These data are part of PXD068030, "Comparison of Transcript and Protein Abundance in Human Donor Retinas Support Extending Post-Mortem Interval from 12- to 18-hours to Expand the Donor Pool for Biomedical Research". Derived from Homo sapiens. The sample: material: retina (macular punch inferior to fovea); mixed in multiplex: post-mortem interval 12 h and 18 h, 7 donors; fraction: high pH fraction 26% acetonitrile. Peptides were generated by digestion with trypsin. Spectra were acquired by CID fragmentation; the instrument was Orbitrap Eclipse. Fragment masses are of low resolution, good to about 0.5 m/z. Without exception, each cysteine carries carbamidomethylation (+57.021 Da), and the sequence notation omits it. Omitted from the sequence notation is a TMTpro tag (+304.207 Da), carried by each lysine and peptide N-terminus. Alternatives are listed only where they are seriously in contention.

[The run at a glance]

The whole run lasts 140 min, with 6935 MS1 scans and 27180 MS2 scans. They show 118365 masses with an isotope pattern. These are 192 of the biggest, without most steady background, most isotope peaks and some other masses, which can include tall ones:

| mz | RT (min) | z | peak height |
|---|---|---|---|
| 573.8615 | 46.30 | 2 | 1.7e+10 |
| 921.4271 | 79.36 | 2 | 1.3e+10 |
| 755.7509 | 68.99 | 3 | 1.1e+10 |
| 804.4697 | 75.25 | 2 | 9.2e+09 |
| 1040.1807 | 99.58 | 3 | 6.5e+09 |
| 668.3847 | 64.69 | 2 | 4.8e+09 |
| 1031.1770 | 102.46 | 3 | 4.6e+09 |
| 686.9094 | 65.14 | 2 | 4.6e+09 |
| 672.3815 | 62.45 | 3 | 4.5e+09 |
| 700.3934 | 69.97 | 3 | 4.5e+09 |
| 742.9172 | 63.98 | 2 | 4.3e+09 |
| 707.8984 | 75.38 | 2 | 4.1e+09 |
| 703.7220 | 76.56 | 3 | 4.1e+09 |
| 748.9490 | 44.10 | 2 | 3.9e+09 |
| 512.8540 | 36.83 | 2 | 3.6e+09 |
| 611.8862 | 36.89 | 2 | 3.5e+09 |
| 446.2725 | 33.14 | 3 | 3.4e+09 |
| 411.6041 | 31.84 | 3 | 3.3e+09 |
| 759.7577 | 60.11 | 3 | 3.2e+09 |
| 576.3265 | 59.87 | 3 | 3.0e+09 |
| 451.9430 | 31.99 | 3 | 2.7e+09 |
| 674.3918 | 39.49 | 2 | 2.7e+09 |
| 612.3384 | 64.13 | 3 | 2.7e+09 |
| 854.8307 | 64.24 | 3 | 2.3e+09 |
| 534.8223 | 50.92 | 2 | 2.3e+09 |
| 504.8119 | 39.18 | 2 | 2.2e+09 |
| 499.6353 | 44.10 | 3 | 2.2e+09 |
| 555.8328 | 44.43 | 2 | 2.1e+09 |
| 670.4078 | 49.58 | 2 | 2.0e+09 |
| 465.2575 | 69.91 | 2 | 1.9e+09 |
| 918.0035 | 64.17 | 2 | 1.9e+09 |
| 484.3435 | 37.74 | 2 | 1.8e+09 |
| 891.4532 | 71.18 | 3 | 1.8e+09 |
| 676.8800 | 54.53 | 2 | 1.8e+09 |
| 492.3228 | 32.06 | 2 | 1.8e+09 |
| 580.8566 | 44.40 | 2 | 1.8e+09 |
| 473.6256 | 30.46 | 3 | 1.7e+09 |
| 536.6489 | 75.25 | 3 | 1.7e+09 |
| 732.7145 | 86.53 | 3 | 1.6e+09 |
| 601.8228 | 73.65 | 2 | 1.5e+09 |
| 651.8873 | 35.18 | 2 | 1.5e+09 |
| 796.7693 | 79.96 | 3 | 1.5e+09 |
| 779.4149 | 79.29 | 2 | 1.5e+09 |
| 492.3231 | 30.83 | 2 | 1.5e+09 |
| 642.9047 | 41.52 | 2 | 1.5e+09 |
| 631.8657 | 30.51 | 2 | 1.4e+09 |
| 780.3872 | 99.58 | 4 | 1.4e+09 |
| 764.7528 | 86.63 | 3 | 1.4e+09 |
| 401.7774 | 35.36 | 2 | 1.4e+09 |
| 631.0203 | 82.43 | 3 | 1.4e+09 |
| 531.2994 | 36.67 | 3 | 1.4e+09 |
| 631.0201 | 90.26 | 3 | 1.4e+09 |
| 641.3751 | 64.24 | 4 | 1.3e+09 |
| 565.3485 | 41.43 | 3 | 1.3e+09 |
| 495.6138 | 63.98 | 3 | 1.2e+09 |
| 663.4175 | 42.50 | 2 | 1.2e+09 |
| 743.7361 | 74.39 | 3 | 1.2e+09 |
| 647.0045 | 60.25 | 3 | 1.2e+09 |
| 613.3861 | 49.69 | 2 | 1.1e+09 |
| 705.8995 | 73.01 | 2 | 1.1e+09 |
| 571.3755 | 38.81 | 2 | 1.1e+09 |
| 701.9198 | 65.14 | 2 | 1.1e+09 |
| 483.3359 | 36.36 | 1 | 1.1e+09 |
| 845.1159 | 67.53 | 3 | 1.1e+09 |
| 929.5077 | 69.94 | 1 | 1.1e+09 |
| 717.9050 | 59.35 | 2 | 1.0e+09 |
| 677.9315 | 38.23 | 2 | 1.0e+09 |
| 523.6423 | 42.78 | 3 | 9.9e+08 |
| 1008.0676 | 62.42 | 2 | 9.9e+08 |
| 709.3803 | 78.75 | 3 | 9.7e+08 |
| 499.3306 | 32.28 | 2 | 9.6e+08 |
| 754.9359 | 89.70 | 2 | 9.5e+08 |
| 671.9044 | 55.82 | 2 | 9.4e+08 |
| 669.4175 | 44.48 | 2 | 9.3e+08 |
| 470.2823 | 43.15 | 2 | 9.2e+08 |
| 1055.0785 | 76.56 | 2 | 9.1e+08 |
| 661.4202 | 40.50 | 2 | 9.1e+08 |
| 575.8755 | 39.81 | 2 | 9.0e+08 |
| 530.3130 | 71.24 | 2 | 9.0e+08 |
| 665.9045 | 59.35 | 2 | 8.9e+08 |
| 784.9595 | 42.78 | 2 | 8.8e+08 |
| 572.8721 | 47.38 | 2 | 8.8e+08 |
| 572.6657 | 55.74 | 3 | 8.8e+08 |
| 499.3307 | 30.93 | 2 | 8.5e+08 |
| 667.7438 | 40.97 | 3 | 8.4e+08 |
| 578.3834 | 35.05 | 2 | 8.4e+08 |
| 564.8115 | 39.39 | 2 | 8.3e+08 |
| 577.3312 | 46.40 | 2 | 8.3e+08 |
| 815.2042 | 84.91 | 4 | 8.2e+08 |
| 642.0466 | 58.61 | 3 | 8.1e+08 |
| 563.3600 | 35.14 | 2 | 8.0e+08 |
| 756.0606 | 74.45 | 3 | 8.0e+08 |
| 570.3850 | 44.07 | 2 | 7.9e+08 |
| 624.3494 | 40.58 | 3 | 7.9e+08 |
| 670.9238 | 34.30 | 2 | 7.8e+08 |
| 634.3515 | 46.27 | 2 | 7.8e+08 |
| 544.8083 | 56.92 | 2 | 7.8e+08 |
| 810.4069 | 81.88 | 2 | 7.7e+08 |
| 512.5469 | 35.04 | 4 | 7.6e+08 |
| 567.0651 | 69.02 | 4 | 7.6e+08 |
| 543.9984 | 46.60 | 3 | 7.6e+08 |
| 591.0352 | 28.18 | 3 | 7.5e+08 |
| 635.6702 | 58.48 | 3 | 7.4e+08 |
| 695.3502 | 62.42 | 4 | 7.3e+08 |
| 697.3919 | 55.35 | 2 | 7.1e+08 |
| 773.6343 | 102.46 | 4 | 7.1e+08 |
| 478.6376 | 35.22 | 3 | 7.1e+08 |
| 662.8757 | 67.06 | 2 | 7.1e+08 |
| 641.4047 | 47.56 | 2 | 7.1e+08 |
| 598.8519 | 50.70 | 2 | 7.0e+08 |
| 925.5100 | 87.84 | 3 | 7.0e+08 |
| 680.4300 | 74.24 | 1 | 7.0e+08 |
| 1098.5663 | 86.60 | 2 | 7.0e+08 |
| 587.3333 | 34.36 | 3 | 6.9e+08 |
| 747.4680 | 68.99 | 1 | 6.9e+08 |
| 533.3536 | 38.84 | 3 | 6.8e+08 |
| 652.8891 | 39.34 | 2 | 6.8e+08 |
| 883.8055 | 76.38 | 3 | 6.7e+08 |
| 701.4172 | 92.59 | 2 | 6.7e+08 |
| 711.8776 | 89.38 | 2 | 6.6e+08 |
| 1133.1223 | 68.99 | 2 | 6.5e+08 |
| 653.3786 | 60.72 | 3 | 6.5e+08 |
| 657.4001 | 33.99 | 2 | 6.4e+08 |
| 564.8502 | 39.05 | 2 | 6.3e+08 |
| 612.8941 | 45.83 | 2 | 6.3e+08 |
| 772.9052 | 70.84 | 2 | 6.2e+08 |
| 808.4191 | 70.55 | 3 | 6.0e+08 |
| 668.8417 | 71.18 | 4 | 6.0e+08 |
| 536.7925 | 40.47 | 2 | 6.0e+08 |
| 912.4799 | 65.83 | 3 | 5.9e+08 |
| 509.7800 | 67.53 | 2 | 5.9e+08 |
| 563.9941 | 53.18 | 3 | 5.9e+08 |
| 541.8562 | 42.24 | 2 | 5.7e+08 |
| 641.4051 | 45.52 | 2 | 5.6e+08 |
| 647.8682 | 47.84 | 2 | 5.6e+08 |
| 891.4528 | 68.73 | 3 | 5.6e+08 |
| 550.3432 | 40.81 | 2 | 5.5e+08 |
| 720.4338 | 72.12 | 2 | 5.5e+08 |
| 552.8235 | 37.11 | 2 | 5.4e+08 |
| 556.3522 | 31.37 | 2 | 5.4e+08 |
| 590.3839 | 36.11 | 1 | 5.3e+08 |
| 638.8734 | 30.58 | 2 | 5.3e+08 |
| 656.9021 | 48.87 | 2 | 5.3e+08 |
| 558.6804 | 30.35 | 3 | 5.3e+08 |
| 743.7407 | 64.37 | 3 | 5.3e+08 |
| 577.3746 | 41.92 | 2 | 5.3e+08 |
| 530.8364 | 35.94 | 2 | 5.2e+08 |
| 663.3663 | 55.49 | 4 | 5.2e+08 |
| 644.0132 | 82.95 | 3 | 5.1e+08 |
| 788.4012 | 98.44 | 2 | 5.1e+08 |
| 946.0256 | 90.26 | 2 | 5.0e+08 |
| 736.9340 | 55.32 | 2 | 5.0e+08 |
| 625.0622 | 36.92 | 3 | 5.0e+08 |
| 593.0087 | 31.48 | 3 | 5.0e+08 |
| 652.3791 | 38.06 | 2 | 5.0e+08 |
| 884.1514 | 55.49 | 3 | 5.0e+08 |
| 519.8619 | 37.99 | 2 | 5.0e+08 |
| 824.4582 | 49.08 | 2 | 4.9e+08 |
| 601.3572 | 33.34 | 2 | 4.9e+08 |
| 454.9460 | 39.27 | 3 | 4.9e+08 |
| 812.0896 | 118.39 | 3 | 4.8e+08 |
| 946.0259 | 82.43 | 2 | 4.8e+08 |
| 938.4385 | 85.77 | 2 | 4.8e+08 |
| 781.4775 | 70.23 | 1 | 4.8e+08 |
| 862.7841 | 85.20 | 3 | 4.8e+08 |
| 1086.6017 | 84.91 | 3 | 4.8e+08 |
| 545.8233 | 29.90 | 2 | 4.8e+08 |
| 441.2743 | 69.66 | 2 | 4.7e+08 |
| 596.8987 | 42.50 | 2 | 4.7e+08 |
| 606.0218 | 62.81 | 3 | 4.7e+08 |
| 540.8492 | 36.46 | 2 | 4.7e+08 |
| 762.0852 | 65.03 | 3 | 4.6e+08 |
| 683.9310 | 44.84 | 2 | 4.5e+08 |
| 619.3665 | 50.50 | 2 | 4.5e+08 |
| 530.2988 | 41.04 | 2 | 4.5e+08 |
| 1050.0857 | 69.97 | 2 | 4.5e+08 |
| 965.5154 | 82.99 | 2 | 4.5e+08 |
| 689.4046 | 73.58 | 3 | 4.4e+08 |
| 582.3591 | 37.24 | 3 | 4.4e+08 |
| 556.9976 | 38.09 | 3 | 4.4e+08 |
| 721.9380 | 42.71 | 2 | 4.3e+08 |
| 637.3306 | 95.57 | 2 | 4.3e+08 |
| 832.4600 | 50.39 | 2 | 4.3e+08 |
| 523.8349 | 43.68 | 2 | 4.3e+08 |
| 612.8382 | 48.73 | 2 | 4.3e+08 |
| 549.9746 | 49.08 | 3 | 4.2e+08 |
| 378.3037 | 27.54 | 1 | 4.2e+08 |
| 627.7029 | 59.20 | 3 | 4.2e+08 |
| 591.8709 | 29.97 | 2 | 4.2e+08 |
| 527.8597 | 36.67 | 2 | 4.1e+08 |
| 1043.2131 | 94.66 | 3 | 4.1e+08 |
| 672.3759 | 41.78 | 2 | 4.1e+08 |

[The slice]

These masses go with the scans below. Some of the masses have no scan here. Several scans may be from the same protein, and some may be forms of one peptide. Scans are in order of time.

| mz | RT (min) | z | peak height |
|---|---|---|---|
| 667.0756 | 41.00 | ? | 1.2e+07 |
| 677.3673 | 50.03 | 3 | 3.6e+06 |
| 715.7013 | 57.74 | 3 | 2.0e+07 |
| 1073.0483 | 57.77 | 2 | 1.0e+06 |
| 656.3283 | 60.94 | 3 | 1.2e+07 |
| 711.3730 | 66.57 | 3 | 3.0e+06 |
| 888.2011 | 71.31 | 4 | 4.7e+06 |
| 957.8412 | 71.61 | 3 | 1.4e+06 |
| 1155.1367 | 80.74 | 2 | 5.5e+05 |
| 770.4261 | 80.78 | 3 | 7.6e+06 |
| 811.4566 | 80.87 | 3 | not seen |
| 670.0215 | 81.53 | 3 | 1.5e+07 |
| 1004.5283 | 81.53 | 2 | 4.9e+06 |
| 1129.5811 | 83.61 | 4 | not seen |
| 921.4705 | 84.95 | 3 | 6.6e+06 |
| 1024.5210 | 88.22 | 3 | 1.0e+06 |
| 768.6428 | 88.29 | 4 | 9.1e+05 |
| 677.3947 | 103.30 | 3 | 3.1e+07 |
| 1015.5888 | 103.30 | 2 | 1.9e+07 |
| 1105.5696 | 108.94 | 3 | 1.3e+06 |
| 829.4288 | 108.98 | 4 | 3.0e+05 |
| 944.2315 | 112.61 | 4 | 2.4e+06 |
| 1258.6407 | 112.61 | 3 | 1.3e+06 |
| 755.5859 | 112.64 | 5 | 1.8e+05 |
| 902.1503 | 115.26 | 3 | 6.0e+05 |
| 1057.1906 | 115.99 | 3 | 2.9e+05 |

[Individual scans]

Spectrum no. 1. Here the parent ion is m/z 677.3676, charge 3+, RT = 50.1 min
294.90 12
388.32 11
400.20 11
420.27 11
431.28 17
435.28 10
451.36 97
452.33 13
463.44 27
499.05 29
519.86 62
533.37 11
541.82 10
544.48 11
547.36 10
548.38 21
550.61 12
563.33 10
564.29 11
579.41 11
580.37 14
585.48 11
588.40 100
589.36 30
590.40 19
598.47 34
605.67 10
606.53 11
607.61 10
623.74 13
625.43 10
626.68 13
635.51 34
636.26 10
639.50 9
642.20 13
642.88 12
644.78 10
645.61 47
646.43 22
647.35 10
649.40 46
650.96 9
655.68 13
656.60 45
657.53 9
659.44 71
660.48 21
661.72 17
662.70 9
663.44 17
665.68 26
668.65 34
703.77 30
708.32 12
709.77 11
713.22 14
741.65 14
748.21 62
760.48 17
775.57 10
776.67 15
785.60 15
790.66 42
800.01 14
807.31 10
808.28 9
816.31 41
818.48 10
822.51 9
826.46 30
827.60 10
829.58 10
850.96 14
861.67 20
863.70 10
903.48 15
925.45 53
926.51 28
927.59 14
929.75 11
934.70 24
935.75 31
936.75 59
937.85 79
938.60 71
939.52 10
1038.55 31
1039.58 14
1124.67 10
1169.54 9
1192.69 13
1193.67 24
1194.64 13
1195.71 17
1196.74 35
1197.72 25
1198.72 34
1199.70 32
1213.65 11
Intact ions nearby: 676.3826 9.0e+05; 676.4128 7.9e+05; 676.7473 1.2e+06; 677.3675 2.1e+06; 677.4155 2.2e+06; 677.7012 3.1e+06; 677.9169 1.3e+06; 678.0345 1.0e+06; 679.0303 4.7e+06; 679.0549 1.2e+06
Shortlist:
1) EDNYVIMTTAHK (confidence 99%)
Source protein: Endoplasmic reticulum lectin 1 (ERLEC1, Q96DZ1)
Interpreted peaks: 294.90 is y2++; 451.36 is y1+; 452.33 is y1+ iso1; 519.86 is b6++; 585.48 is b7++; 588.40 is y2+; 589.36 is y2+ iso1; 659.44 is y3+; 660.48 is y3+ iso1; 663.44 is b3+; 741.65 is y10++; 760.48 is y4+; 790.66 is b11++; 826.46 is b4+; 827.60 is b4+ iso1; 861.67 is y5+; 925.45 is b5+; 926.51 is b5+ iso1; 1038.55 is b6+; 1039.58 is b6+ iso1; 1169.54 is b7+

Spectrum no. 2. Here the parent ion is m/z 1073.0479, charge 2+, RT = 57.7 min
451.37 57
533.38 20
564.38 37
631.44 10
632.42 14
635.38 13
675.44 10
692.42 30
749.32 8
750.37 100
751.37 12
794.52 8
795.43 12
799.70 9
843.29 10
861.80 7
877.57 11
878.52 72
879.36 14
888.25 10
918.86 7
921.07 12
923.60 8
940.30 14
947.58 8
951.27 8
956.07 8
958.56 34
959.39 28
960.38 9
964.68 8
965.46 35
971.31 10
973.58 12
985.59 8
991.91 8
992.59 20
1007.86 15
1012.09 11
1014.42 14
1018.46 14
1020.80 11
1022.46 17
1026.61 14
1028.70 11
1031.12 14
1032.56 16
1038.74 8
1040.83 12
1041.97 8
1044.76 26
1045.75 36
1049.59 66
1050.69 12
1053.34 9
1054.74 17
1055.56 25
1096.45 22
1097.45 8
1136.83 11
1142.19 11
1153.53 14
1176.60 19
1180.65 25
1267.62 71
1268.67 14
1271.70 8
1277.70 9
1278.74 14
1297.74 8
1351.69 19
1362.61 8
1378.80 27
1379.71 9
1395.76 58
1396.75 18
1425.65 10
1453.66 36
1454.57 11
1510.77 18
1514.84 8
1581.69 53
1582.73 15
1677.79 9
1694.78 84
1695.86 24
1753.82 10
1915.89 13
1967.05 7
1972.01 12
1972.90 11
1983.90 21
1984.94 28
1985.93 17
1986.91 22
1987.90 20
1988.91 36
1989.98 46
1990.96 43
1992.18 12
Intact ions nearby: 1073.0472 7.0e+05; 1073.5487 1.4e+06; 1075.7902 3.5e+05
Shortlist:
1) SNEDQSMGNWQIK (confidence 99%)
Source protein: Prelamin-A/C (LMNA, P02545)
Interpreted peaks: 451.37 is y1+; 564.38 is y2+; 635.38 is b3+; 675.44 is y3-NH3+; 692.42 is y3+; 750.37 is b4+; 751.37 is b4+ iso1; 877.57 is y12++; 878.52 is y4+; 879.36 is y4+ iso1; 965.46 is b6+; 992.59 is y5+; 1032.56 is y6-NH3+; 1049.59 is y6+; 1050.69 is y6+ iso1; 1096.45 is b7+; 1097.45 is b7+ iso1; 1153.53 is b8+; 1180.65 is y7+; 1267.62 is y8+; 1268.67 is y8+ iso1; 1395.76 is y9+; 1396.75 is y9+ iso1; 1425.65 is a10+; 1453.66 is b10+; 1454.57 is b10+ iso1; 1510.77 is y10+; 1581.69 is b11+; 1582.73 is b11+ iso1; 1677.79 is b12-NH3+; 1694.78 is b12+; 1695.86 is b12+ iso1; 1753.82 is y12+

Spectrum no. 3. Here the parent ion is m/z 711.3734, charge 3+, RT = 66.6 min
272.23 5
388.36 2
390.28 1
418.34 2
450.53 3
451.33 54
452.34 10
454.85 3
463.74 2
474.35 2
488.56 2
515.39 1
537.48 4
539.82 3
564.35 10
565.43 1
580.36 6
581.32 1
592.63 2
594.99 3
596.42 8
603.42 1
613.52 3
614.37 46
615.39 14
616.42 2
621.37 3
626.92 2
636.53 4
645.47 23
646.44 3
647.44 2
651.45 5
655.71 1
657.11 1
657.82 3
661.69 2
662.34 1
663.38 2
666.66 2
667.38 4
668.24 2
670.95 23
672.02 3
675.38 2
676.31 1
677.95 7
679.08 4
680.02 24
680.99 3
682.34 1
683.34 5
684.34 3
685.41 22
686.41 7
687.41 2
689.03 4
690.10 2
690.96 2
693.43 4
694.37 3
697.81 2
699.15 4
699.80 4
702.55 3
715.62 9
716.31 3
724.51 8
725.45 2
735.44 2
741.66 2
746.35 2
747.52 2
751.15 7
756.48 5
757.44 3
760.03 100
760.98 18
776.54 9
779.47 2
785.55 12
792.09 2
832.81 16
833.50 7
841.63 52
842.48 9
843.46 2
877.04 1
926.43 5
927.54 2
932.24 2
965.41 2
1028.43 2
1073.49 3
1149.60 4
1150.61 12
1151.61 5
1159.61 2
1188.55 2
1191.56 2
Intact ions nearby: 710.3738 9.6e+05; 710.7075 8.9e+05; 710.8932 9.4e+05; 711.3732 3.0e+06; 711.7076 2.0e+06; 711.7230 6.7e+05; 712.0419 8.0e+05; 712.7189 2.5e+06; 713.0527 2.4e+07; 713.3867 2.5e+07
Shortlist:
1) LYESEFDTSAAYK (confidence 99%)
Source protein: DmX-like protein 1 (DMXL1, Q9Y485)
Interpreted peaks: 418.34 is b1+; 451.33 is y1+; 452.34 is y1+ iso1; 564.35 is b2-NH3+; 565.43 is b2-NH3+ iso1; 614.37 is y2+; 615.39 is y2+ iso1; 645.47 is b8++; 667.38 is y3-H2O+; 668.24 is y3-H2O+ iso1; 680.02 is b9-H2O++; 685.41 is y3+; 686.41 is y3+ iso1; 715.62 is b10-H2O++; 724.51 is b10++; 756.48 is y4+; 757.44 is y4+ iso1; 760.03 is b11++; 776.54 is y11++; 779.47 is b4-H2O+; 832.81 is b12-H2O++ or b12-NH3++; 841.63 is b12++; 926.43 is b5+; 927.54 is b5+ iso1; 1073.49 is b6+

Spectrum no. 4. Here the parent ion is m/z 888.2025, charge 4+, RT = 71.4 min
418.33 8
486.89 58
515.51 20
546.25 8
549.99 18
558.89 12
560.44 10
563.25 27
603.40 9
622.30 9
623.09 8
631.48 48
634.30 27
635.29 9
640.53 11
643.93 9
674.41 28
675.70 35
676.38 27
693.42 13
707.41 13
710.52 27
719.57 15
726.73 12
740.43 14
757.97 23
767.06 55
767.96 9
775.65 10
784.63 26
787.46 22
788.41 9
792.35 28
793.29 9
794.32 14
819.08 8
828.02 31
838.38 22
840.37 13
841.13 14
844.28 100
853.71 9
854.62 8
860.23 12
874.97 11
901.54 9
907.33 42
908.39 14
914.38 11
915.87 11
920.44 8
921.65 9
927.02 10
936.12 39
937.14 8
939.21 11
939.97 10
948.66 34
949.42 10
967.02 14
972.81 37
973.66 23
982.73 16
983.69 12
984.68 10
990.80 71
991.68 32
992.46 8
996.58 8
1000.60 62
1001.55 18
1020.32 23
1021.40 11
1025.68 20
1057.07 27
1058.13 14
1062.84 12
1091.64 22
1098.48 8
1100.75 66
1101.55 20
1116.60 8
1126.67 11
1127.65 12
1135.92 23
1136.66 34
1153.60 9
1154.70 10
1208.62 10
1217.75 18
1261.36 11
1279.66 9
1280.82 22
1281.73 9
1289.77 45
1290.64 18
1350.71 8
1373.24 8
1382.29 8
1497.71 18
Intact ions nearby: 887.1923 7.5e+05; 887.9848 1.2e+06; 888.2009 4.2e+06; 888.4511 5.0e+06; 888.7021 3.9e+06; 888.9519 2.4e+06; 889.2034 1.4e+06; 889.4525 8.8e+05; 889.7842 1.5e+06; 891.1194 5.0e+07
Shortlist:
1) LGAGALNAGSYASLEDTSDKLDGTASEDGR (confidence 99%)
Source protein: CLIP-associating protein 2 (CLASP2, O75122)
Interpreted peaks: 418.33 is b1+; 486.89 is b8++; 546.25 is y5-NH3+ or b3+; 563.25 is y5+; 603.40 is b4+; 634.30 is y6+; 635.29 is y6+ iso1; 674.41 is b5+; 787.46 is b6+; 788.41 is b6+ iso1; 792.35 is y8+; 793.29 is y8+ iso1; 819.08 is y13-H2O++; 828.02 is y13++; 901.54 is b7+; 907.33 is y9+; 908.39 is y9+ iso1; 936.12 is y15++; 948.66 is b17++; 1000.60 is y16++; 1057.07 is y17++; 1098.48 is b10-H2O+; 1100.75 is y18++; 1116.60 is b10+; 1217.75 is y20++; 1261.36 is y21++; 1279.66 is b11+; 1289.77 is y22++; 1350.71 is b12+; 1382.29 is y24++

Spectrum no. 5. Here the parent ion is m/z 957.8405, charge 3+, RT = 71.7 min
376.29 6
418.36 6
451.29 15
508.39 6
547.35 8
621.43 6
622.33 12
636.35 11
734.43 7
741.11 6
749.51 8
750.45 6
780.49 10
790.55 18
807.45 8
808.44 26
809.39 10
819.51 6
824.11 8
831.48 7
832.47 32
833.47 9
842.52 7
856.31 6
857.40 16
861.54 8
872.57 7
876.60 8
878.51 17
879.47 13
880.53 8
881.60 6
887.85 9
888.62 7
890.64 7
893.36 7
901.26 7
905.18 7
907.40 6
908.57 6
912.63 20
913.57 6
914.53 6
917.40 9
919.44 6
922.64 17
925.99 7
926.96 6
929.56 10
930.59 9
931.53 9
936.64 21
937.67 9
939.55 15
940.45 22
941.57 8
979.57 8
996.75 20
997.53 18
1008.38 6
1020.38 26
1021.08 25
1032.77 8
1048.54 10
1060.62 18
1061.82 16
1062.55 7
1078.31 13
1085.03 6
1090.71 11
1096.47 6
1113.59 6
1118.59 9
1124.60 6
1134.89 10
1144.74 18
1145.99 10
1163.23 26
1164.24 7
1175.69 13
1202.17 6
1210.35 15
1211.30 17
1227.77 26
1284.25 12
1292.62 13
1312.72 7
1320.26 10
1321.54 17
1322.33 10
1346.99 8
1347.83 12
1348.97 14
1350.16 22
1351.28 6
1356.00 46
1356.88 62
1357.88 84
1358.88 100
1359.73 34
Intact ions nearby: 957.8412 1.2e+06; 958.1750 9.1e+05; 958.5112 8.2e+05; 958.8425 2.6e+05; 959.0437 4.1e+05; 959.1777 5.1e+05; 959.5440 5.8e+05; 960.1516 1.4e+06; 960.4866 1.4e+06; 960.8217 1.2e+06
Shortlist:
1) IEGLDSEMIMRPSETEINAK (confidence 99%)
Source protein: Intermembrane lipid transfer protein VPS13A (VPS13A, Q96RL7)
Interpreted peaks: 418.36 is b1+; 451.29 is y1+; 547.35 is b2+; 636.35 is y3+; 749.51 is y4+; 790.55 is y11++ or b11++; 832.47 is b5+; 833.47 is b5+ iso1; 861.54 is y5-NH3+; 878.51 is y5+; 912.63 is y13++; 919.44 is b6+; 979.57 is y6+; 1048.54 is b7+; 1078.31 is y16++; 1090.71 is y7-H2O+; 1118.59 is b17++; 1134.89 is y17++; 1163.23 is y18++; 1175.69 is b18++; 1211.30 is b19++; 1227.77 is y19++; 1292.62 is y9+ or b9+

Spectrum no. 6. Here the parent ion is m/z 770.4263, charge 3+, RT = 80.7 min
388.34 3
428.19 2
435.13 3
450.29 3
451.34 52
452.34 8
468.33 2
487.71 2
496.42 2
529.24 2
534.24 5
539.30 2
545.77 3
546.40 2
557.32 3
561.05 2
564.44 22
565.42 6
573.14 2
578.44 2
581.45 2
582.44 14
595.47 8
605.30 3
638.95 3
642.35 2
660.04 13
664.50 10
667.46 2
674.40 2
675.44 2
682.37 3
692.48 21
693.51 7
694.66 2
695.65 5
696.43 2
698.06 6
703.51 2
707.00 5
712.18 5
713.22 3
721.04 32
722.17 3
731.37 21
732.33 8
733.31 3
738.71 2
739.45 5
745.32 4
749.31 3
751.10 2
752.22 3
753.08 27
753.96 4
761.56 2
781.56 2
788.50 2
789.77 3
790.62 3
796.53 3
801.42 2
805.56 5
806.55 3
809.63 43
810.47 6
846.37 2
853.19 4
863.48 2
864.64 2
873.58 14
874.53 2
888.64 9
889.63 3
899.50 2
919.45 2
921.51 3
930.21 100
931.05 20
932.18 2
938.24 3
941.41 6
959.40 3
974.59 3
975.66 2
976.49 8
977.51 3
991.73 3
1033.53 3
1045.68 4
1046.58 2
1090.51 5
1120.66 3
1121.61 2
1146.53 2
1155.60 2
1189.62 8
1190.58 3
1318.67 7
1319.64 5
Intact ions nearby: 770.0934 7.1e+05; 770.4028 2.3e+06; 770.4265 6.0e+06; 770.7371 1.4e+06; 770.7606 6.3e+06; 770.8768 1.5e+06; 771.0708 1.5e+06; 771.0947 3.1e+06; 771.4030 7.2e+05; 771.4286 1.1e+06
Shortlist:
1) EGEENIGGVEWLQIK (confidence 99%)
Source protein: General transcription factor 3C polypeptide 6 (GTF3C6, Q969F1)
Interpreted peaks: 451.34 is y1+; 452.34 is y1+ iso1; 545.77 is b8++; 564.44 is y2+; 565.42 is y2+ iso1; 595.47 is b9++; 638.95 is y8++; 660.04 is b10++; 675.44 is y3-NH3+; 692.48 is y3+; 693.51 is y3+ iso1; 731.37 is b4-H2O+; 732.33 is b4-H2O+ iso1; 749.31 is b4+; 753.08 is b11++; 805.56 is y4+; 806.55 is y4+ iso1; 809.63 is b12++; 846.37 is b5-NH3+; 863.48 is b5+; 873.58 is b13++; 930.21 is b14++; 974.59 is y5-NH3+; 975.66 is y5-NH3+ iso1; 976.49 is b6+; 977.51 is b6+ iso1; 991.73 is y5+; 1033.53 is b7+; 1090.51 is b8+; 1120.66 is y6+; 1121.61 is y6+ iso1; 1189.62 is b9+; 1190.58 is b9+ iso1; 1318.67 is b10+; 1319.64 is b10+ iso1

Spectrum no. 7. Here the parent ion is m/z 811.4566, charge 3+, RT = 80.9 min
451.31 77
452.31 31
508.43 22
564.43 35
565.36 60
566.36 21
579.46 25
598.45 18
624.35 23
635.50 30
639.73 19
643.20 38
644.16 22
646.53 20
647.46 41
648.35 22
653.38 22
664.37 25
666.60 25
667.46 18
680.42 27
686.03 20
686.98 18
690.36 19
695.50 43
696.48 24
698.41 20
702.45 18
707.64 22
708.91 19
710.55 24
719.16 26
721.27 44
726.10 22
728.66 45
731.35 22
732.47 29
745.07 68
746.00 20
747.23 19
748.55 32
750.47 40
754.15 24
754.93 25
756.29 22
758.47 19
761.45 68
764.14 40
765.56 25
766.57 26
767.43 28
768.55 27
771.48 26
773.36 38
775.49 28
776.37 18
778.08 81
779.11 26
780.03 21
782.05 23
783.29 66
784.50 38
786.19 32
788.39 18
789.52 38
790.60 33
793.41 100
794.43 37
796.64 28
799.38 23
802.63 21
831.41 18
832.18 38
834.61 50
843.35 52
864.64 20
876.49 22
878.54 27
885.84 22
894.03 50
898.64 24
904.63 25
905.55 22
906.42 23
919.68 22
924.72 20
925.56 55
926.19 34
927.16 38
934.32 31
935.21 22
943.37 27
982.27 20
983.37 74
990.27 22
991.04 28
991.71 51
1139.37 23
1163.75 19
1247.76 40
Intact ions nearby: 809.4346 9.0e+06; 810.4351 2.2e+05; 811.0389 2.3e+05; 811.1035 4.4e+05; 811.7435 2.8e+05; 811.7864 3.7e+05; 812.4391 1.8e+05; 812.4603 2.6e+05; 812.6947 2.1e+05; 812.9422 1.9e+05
Shortlist:
1) EEDIDLHLGDILTVNK (confidence 85%)
Source protein: Phosphatidylinositol 3-kinase regulatory subunit alpha (PIK3R1, P27986)
Interpreted peaks: 451.31 is y1+; 452.31 is y1+ iso1; 565.36 is y2+; 566.36 is y2+ iso1; 635.50 is b8++; 664.37 is y3+; 707.64 is y10++; 721.27 is b10++; 764.14 is y11++; 765.56 is y4+; 778.08 is b11++; 834.61 is b12++; 878.54 is y5+; 906.42 is b5+; 991.71 is y6+ or b15++; 1163.75 is y8+

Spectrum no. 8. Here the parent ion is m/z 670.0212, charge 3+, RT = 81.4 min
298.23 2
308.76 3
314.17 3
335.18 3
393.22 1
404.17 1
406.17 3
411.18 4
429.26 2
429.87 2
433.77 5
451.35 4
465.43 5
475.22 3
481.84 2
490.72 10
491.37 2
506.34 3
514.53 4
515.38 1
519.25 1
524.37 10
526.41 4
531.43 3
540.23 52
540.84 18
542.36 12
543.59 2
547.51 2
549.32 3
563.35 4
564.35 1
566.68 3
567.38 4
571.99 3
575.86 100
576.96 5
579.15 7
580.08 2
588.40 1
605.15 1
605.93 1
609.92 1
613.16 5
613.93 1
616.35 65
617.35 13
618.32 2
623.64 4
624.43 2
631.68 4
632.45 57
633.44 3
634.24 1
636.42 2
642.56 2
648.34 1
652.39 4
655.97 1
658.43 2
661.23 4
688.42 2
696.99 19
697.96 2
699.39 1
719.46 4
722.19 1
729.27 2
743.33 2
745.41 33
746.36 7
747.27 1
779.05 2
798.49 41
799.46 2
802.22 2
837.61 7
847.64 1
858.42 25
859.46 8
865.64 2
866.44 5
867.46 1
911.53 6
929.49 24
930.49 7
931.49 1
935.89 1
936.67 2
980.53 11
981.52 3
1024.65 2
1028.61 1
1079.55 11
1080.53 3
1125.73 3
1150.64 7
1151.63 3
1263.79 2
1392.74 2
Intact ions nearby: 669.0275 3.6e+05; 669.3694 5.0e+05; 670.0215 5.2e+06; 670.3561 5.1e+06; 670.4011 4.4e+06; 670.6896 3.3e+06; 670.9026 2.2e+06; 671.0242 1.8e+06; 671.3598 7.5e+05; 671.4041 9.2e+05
Shortlist:
1) LEDGFNVALEPLACR (confidence 99%)
Source protein: Cytosolic endo-beta-N-acetylglucosaminidase (ENGASE, Q8NFI3)
Interpreted peaks: 308.76 is y5++; 335.18 is y2+; 406.17 is y3+; 465.43 is y8++; 490.72 is b6++; 531.43 is b7-H2O++; 540.23 is b7++; 571.99 is y10++; 575.86 is b8++; 616.35 is y5+; 617.35 is y5+ iso1; 632.45 is b9++; 696.99 is b10++; 719.46 is b4+; 745.41 is y6+; 746.36 is y6+ iso1; 837.61 is b13++; 858.42 is y7+; 859.46 is y7+ iso1; 866.44 is b5+; 867.46 is b5+ iso1; 911.53 is y8-H2O+; 929.49 is y8+; 930.49 is y8+ iso1; 980.53 is b6+; 981.52 is b6+ iso1; 1028.61 is y9+; 1079.55 is b7+; 1080.53 is b7+ iso1; 1150.64 is b8+; 1151.63 is b8+ iso1; 1392.74 is b10+

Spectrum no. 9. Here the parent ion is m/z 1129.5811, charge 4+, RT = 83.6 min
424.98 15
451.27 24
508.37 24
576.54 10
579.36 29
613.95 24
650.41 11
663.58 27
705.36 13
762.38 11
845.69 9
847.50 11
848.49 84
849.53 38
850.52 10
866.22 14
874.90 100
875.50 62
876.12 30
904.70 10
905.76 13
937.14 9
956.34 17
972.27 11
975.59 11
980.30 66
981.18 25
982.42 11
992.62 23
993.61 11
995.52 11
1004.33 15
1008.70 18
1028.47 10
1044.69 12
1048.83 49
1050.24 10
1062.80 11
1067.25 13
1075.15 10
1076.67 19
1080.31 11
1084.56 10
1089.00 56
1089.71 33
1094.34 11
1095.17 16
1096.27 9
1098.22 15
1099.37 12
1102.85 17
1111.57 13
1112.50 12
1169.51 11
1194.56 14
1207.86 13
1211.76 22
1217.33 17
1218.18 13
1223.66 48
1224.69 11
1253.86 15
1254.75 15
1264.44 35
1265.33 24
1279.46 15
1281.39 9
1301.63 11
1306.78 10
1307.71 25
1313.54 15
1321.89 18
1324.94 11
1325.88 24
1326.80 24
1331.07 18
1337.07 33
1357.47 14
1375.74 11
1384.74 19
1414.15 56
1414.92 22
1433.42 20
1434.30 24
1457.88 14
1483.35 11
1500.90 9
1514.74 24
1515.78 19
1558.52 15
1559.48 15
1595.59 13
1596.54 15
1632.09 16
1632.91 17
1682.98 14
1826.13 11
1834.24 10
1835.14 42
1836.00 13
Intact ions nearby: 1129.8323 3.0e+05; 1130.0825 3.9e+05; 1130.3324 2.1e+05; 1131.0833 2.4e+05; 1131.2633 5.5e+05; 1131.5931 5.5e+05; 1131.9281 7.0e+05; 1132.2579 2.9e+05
Shortlist:
1) EGITGPPADSSKPIGPDDAIDALSSDFTCGSPTAAGK (confidence 99%)
Source protein: Calpastatin (CAST, P20810)
Interpreted peaks: 424.98 is y6++; 451.27 is y1+; 508.37 is y2+; 579.36 is y3+; 650.41 is y4+; 705.36 is b4+; 762.38 is b5+; 848.49 is y6+; 849.53 is y6+ iso1; 874.90 is b12++; 956.34 is b7+; 980.30 is b14++; 992.62 is y8+; 993.61 is y8+ iso1; 1008.70 is b15++; 1207.86 is b19++; 1264.44 is b20++; 1279.46 is y23++; 1321.89 is b21++; 1357.47 is b22++; 1414.15 is b23++; 1500.90 is b25++; 1558.52 is b26++; 1632.09 is b27++; 1834.24 is b31++

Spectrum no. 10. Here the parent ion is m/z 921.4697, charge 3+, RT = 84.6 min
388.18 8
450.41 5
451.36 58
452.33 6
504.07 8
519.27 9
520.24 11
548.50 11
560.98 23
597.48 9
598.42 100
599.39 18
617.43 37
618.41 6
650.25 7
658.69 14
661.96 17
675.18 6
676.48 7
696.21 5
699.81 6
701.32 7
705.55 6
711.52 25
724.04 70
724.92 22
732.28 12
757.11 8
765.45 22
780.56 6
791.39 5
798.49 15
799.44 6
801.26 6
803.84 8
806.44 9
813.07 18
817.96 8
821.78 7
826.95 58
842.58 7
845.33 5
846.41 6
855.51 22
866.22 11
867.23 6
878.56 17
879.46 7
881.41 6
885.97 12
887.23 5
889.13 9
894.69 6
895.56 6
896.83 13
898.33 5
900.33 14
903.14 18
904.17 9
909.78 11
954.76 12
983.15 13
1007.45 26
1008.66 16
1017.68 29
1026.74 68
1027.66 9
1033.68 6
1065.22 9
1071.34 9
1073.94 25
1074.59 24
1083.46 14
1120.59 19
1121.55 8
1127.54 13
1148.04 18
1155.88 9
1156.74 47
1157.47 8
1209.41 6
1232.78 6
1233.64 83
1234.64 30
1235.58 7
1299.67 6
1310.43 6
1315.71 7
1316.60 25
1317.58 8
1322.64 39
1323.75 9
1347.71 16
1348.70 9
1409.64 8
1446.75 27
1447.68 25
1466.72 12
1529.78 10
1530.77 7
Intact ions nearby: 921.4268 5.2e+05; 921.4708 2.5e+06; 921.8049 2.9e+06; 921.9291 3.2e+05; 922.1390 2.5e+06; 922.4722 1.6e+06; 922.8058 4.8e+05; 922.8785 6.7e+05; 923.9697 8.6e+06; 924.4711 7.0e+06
Shortlist: no peptide assigned

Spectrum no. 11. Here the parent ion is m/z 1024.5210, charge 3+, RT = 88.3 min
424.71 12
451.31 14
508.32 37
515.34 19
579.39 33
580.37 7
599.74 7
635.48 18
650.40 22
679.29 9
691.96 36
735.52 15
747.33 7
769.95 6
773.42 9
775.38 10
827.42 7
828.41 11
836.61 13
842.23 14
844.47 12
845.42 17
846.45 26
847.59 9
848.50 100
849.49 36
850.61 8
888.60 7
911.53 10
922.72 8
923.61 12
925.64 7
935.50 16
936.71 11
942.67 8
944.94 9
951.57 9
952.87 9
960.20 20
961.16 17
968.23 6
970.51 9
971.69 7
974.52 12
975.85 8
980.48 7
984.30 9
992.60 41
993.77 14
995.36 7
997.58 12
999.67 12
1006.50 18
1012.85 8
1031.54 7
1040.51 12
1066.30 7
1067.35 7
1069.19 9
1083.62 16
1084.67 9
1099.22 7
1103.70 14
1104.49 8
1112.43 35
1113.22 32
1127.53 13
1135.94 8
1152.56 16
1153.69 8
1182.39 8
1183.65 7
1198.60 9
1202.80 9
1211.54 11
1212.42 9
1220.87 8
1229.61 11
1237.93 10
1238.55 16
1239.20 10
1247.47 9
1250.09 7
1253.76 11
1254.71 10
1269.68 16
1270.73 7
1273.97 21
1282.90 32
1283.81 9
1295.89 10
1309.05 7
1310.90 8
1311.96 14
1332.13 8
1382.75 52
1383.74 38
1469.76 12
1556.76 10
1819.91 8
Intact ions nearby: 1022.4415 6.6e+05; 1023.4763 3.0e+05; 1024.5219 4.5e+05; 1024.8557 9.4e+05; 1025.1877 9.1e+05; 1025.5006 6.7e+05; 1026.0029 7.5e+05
Compared with scan 9, this peptide measures about 1443.75 Da lighter. The peaks in common include scan 9's y1+, y2+, y3+, y4+, y6+, y6++ and y8+. Shifted by that mass, divided by the ion's charge: that scan's b23++ to 691.96 (b11++ here), b31++ to 1112.43 (b19++ here).
Shortlist:
1) PIGPDDAIDALSSDFTCGSPTAAGK (confidence 99%)
Source protein: Calpastatin (CAST, P20810)
Interpreted peaks: 424.71 is y6++; 451.31 is y1+; 508.32 is y2+; 515.34 is b2+; 579.39 is y3+; 580.37 is y3+ iso1; 650.40 is y4+; 691.96 is b11++; 735.52 is b12++; 769.95 is b13-H2O++; 827.42 is b14-H2O++; 836.61 is b14++ or y14-H2O++; 845.42 is y14++; 848.50 is y6+; 849.49 is y6+ iso1; 935.50 is y7+; 951.57 is b16-H2O++; 970.51 is b7+; 971.69 is b7+ iso1; 974.52 is y8-H2O+; 992.60 is y8+; 993.77 is y8+ iso1; 1031.54 is b17-H2O++; 1040.51 is b17++; 1069.19 is b18++; 1083.62 is b8+; 1084.67 is b8+ iso1; 1103.70 is b19-H2O++; 1112.43 is b19++; 1152.56 is y9+; 1153.69 is y9+ iso1; 1198.60 is b9+; 1211.54 is b21++; 1253.76 is y10+; 1254.71 is y10+ iso1; 1269.68 is b10+; 1270.73 is b10+ iso1; 1282.90 is b23++; 1382.75 is b11+; 1383.74 is b11+ iso1; 1469.76 is b12+; 1556.76 is b13+

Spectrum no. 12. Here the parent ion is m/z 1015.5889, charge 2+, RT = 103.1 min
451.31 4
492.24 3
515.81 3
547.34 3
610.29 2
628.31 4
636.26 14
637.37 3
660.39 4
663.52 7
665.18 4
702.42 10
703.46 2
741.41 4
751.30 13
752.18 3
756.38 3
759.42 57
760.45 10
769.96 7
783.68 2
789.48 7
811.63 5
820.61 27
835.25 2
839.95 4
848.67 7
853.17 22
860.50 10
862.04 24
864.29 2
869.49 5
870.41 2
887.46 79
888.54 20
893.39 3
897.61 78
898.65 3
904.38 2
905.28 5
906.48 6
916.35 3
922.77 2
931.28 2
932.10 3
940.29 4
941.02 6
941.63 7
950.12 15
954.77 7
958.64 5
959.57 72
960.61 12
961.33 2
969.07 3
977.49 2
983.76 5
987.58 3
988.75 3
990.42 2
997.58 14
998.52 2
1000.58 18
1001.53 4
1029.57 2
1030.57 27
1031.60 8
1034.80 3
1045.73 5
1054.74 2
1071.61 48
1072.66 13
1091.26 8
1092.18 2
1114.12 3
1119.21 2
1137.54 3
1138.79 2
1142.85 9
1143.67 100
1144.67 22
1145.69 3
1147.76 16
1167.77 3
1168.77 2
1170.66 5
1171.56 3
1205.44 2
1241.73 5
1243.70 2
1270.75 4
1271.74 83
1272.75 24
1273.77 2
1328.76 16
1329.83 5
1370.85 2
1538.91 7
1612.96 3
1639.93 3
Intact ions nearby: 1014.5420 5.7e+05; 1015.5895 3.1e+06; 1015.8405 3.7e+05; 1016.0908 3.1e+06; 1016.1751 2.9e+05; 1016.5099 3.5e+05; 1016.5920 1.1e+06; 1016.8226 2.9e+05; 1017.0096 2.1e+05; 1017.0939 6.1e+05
Shortlist:
1) IEIEAVAIQGPLTTASL (confidence 99%)
Source protein: 2-iminobutanoate/2-iminopropanoate deaminase (RIDA, P52758)
Interpreted peaks: 492.24 is y5+; 547.34 is b2+; 660.39 is b3+; 702.42 is y7+; 703.46 is y7+ iso1; 741.41 is y8-H2O+; 759.42 is y8+; 760.45 is y8+ iso1; 789.48 is b4+; 860.50 is b5+; 869.49 is y9-H2O+; 887.46 is y9+; 888.54 is y9+ iso1; 941.63 is b6-H2O+; 959.57 is b6+; 960.61 is b6+ iso1; 1000.58 is y10+; 1001.53 is y10+ iso1; 1030.57 is b7+; 1031.60 is b7+ iso1; 1071.61 is y11+; 1072.66 is y11+ iso1; 1143.67 is b8+; 1144.67 is b8+ iso1; 1170.66 is y12+; 1171.56 is y12+ iso1; 1241.73 is y13+; 1271.74 is b9+; 1272.75 is b9+ iso1; 1328.76 is b10+; 1329.83 is b10+ iso1; 1370.85 is y14+; 1538.91 is b12+; 1612.96 is y16+; 1639.93 is b13+

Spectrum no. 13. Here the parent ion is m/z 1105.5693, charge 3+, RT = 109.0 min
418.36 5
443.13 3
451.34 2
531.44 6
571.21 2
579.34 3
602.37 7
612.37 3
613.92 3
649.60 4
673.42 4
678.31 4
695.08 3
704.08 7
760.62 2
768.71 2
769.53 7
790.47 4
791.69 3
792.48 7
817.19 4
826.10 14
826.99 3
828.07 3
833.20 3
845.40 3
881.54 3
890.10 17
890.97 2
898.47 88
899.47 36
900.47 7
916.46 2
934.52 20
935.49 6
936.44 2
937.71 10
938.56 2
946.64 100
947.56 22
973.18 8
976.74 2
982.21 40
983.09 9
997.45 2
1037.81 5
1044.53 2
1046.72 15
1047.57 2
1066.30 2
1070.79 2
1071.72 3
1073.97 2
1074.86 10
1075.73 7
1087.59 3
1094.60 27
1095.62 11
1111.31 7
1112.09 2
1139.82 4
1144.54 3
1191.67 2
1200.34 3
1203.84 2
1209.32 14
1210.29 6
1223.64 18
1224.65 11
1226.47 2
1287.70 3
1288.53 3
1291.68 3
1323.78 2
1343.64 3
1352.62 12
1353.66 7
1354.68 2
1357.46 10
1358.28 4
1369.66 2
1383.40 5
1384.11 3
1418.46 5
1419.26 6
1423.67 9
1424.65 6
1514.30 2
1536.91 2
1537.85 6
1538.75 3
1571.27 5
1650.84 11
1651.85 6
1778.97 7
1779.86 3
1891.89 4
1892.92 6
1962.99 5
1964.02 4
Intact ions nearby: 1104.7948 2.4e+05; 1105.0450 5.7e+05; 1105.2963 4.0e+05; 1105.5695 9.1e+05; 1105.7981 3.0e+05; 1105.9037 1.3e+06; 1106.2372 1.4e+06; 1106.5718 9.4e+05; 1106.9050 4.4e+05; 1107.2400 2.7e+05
Shortlist:
1) LLGSDGSPLM[+15.9949]DMLQLAEEPVPQAGQELR (confidence 95%)
Source protein: Nicotinate phosphoribosyltransferase (NAPRT, Q6XQN6)
Interpreted peaks: 418.36 is b1+; 531.44 is b2+; 602.37 is y5+; 612.37 is y11++; 673.42 is y6+; 790.47 is b5+; 826.10 is b13++; 890.10 is b14++; 898.47 is y8+; 899.47 is y8+ iso1; 916.46 is b7-H2O+; 934.52 is b7+; 935.49 is b7+ iso1; 937.71 is b15-H2O++; 946.64 is b15++; 982.21 is b16++; 997.45 is y9+; 1046.72 is b17++; 1094.60 is y10+; 1095.62 is y10+ iso1; 1209.32 is b20++; 1223.64 is y11+; 1224.65 is y11+ iso1; 1291.68 is b10+; 1352.62 is y12+; 1353.66 is y12+ iso1; 1357.46 is b23++; 1423.67 is y13+; 1424.65 is y13+ iso1; 1514.30 is b26++; 1536.91 is y14+; 1537.85 is b12+; 1538.75 is b12+ iso1; 1650.84 is b13+; 1651.85 is b13+ iso1; 1778.97 is b14+; 1779.86 is b14+ iso1; 1962.99 is b16+; 1964.02 is b16+ iso1

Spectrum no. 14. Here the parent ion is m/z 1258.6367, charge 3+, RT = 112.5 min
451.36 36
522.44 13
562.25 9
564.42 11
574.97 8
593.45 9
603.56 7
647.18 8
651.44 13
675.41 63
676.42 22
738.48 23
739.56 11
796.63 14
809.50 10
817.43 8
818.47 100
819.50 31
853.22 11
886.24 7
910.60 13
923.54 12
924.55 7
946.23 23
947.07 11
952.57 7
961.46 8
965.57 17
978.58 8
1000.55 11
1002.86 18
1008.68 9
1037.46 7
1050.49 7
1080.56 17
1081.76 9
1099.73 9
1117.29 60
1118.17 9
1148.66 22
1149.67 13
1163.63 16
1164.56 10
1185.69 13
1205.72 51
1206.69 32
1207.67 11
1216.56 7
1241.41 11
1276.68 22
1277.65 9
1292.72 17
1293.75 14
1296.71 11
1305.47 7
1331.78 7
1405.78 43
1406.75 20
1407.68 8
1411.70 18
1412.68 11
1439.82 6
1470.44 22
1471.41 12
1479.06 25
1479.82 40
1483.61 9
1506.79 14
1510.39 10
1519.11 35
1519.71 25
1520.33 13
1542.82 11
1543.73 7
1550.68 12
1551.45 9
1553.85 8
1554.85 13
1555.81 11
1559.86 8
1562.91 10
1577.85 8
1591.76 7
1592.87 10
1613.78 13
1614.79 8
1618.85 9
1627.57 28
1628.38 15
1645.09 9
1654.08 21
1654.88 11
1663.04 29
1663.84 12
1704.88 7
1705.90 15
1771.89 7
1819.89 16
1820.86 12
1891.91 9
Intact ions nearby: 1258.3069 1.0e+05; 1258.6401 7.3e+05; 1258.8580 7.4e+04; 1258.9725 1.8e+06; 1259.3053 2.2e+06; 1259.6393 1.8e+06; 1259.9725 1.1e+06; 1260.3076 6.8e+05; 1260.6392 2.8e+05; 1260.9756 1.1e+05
Shortlist:
1) EQLPPMSEDFLLDALSEDFSGPQNASSLK (confidence 99%)
Source protein: Calpastatin (CAST, P20810)
Interpreted peaks: 451.36 is y1+; 562.25 is b2+; 564.42 is y2+; 574.97 is y8++; 603.56 is y9++; 651.44 is y3+; 675.41 is b3+; 676.42 is b3+ iso1; 738.48 is y4+; 739.56 is y4+ iso1; 809.50 is y5+; 886.24 is y14++; 923.54 is y6+; 924.55 is y6+ iso1; 946.23 is b14++; 1000.55 is b6+; 1002.86 is b15++; 1148.66 is y8+; 1149.67 is y8+ iso1; 1205.72 is y9+; 1206.69 is y9+ iso1; 1216.56 is b8+; 1292.72 is y10+; 1293.75 is y10+ iso1; 1331.78 is b9+; 1439.82 is y11+; 1519.11 is b25++; 1554.85 is y12+; 1555.81 is y12+ iso1; 1591.76 is b11+; 1704.88 is b12+; 1819.89 is b13+; 1820.86 is b13+ iso1

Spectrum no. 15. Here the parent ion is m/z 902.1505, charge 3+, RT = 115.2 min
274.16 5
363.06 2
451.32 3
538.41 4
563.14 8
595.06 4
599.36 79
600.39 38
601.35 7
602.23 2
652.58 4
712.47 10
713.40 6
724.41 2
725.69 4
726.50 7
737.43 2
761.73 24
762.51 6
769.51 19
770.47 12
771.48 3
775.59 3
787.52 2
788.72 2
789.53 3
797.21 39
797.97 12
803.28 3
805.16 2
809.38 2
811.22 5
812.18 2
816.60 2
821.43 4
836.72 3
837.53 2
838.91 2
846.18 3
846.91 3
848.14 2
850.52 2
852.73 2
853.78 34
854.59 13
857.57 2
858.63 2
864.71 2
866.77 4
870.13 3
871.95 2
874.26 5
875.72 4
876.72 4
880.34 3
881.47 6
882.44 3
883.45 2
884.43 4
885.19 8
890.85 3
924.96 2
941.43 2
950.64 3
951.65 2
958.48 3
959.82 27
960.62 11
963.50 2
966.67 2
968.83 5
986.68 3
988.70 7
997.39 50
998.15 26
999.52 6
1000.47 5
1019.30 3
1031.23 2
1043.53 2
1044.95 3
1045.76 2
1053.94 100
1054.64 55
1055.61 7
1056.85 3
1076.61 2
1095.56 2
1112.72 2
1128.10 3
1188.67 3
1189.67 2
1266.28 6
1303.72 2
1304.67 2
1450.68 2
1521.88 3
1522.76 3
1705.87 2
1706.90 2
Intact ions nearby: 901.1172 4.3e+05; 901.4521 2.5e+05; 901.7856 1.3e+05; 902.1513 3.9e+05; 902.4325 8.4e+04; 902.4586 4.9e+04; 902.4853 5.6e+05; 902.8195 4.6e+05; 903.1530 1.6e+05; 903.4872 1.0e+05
Shortlist:
1) GLNEDELLDFAALTEGLPLDVR (confidence 90%)
Source protein: Molybdenum cofactor biosynthesis protein 1 (MOCS1, Q9NZB8)
Interpreted peaks: 274.16 is y2+; 599.36 is y5+; 600.39 is y5+ iso1; 712.47 is y6+; 761.73 is b11++; 769.51 is y7+; 770.47 is y7+ iso1; 797.21 is b12++; 853.78 is b13++; 881.47 is y8-NH3+; 882.44 is y8-NH3+ iso1; 959.82 is b15-H2O++; 997.39 is b16++; 999.52 is y9+; 1000.47 is y9+ iso1; 1053.94 is b17++; 1112.72 is y10+; 1188.67 is b8+; 1189.67 is b8+ iso1; 1303.72 is b9+; 1304.67 is b9+ iso1; 1450.68 is b10+; 1521.88 is b11+; 1705.87 is b13+; 1706.90 is b13+ iso1

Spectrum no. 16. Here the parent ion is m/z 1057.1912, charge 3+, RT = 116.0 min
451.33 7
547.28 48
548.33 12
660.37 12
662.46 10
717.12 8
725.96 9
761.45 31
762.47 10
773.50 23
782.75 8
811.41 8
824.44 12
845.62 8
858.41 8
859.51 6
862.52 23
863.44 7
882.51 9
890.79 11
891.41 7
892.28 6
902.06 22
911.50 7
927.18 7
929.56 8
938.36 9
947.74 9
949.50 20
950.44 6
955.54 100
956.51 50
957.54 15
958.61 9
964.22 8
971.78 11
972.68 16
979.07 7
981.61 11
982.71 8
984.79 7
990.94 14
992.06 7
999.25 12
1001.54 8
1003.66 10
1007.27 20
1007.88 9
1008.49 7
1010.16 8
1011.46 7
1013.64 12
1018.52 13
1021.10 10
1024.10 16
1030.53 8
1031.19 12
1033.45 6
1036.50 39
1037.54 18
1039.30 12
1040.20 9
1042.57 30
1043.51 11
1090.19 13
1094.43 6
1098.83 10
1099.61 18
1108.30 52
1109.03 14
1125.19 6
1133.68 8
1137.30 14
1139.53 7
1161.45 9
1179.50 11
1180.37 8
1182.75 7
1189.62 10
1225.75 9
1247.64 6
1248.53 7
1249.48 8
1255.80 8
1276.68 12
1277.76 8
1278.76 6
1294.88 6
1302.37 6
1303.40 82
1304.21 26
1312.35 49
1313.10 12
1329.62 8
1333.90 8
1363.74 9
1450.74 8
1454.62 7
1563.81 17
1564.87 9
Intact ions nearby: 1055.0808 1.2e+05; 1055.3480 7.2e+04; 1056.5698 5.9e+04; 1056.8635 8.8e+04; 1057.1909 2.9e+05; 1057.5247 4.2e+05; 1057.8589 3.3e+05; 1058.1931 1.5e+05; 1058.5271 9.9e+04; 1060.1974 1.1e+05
Shortlist:
1) DIEVTSSPDDSIGCLSFSPPTLPGNFL (confidence 99%)
Source protein: mRNA export factor RAE1 (RAE1, P78406)
Interpreted peaks: 547.28 is y5+; 548.33 is y5+ iso1; 660.37 is y6+; 662.46 is b3+; 761.45 is y7+ or b4+; 858.41 is y8+; 862.52 is b5+; 863.44 is b5+ iso1; 947.74 is b15++; 949.50 is b6+; 950.44 is b6+ iso1; 955.54 is y9+; 956.51 is y9+ iso1; 990.94 is b16++; 1018.52 is b7-H2O+; 1036.50 is b7+; 1037.54 is b7+ iso1; 1042.57 is y10+; 1043.51 is y10+ iso1; 1108.30 is b18++; 1133.68 is b8+; 1189.62 is y11+; 1248.53 is b9+; 1255.80 is b21++; 1276.68 is y12+; 1277.76 is y12+ iso1; 1303.40 is b22-H2O++; 1312.35 is b22++; 1363.74 is b10+; 1450.74 is b11+; 1563.81 is b12+; 1564.87 is b12+ iso1

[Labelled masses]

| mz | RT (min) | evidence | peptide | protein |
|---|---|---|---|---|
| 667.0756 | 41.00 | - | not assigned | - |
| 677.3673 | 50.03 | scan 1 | EDNYVIMTTAHK | ERLEC1 |
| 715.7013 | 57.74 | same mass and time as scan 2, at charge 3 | SNEDQSMGNWQIK | LMNA |
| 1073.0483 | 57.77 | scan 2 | SNEDQSMGNWQIK | LMNA |
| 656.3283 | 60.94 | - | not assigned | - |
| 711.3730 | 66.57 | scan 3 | LYESEFDTSAAYK | DMXL1 |
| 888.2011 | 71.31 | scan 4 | LGAGALNAGSYASLEDTSDKLDGTASEDGR | CLASP2 |
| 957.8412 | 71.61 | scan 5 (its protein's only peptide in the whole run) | IEGLDSEMIMRPSETEINAK | VPS13A (rests on one peptide) |
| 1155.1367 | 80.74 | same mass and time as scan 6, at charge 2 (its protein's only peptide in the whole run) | EGEENIGGVEWLQIK | GTF3C6 (rests on one peptide) |
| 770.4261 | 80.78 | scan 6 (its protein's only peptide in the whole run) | EGEENIGGVEWLQIK | GTF3C6 (rests on one peptide) |
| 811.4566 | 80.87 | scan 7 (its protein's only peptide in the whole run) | EEDIDLHLGDILTVNK | PIK3R1 (rests on one peptide) |
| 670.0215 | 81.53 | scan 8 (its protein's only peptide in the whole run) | LEDGFNVALEPLACR | ENGASE (rests on one peptide) |
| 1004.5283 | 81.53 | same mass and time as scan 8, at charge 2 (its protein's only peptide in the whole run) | LEDGFNVALEPLACR | ENGASE (rests on one peptide) |
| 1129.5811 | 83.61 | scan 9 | EGITGPPADSSKPIGPDDAIDALSSDFTCGSPTAAGK | CAST |
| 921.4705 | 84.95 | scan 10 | not assigned | - |
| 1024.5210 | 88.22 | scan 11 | PIGPDDAIDALSSDFTCGSPTAAGK | CAST |
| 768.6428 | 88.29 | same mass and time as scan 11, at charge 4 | PIGPDDAIDALSSDFTCGSPTAAGK | CAST |
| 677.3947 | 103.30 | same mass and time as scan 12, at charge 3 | IEIEAVAIQGPLTTASL | RIDA |
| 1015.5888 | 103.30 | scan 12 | IEIEAVAIQGPLTTASL | RIDA |
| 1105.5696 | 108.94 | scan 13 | LLGSDGSPLM[+15.9949]DMLQLAEEPVPQAGQELR | NAPRT |
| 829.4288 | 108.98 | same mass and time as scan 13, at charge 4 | LLGSDGSPLM[+15.9949]DMLQLAEEPVPQAGQELR | NAPRT |
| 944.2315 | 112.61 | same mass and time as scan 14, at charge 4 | EQLPPMSEDFLLDALSEDFSGPQNASSLK | CAST |
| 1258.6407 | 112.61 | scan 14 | EQLPPMSEDFLLDALSEDFSGPQNASSLK | CAST |
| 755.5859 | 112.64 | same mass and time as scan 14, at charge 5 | EQLPPMSEDFLLDALSEDFSGPQNASSLK | CAST |
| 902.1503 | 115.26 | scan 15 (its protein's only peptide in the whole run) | GLNEDELLDFAALTEGLPLDVR | MOCS1 (rests on one peptide) |
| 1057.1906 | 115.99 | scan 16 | DIEVTSSPDDSIGCLSFSPPTLPGNFL | RAE1 |

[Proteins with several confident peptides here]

- Scans 9, 11 and 14: 3 peptides of Calpastatin (CAST, P20810). These scans cover residues 213-249 and 501-529 of its 708 residues.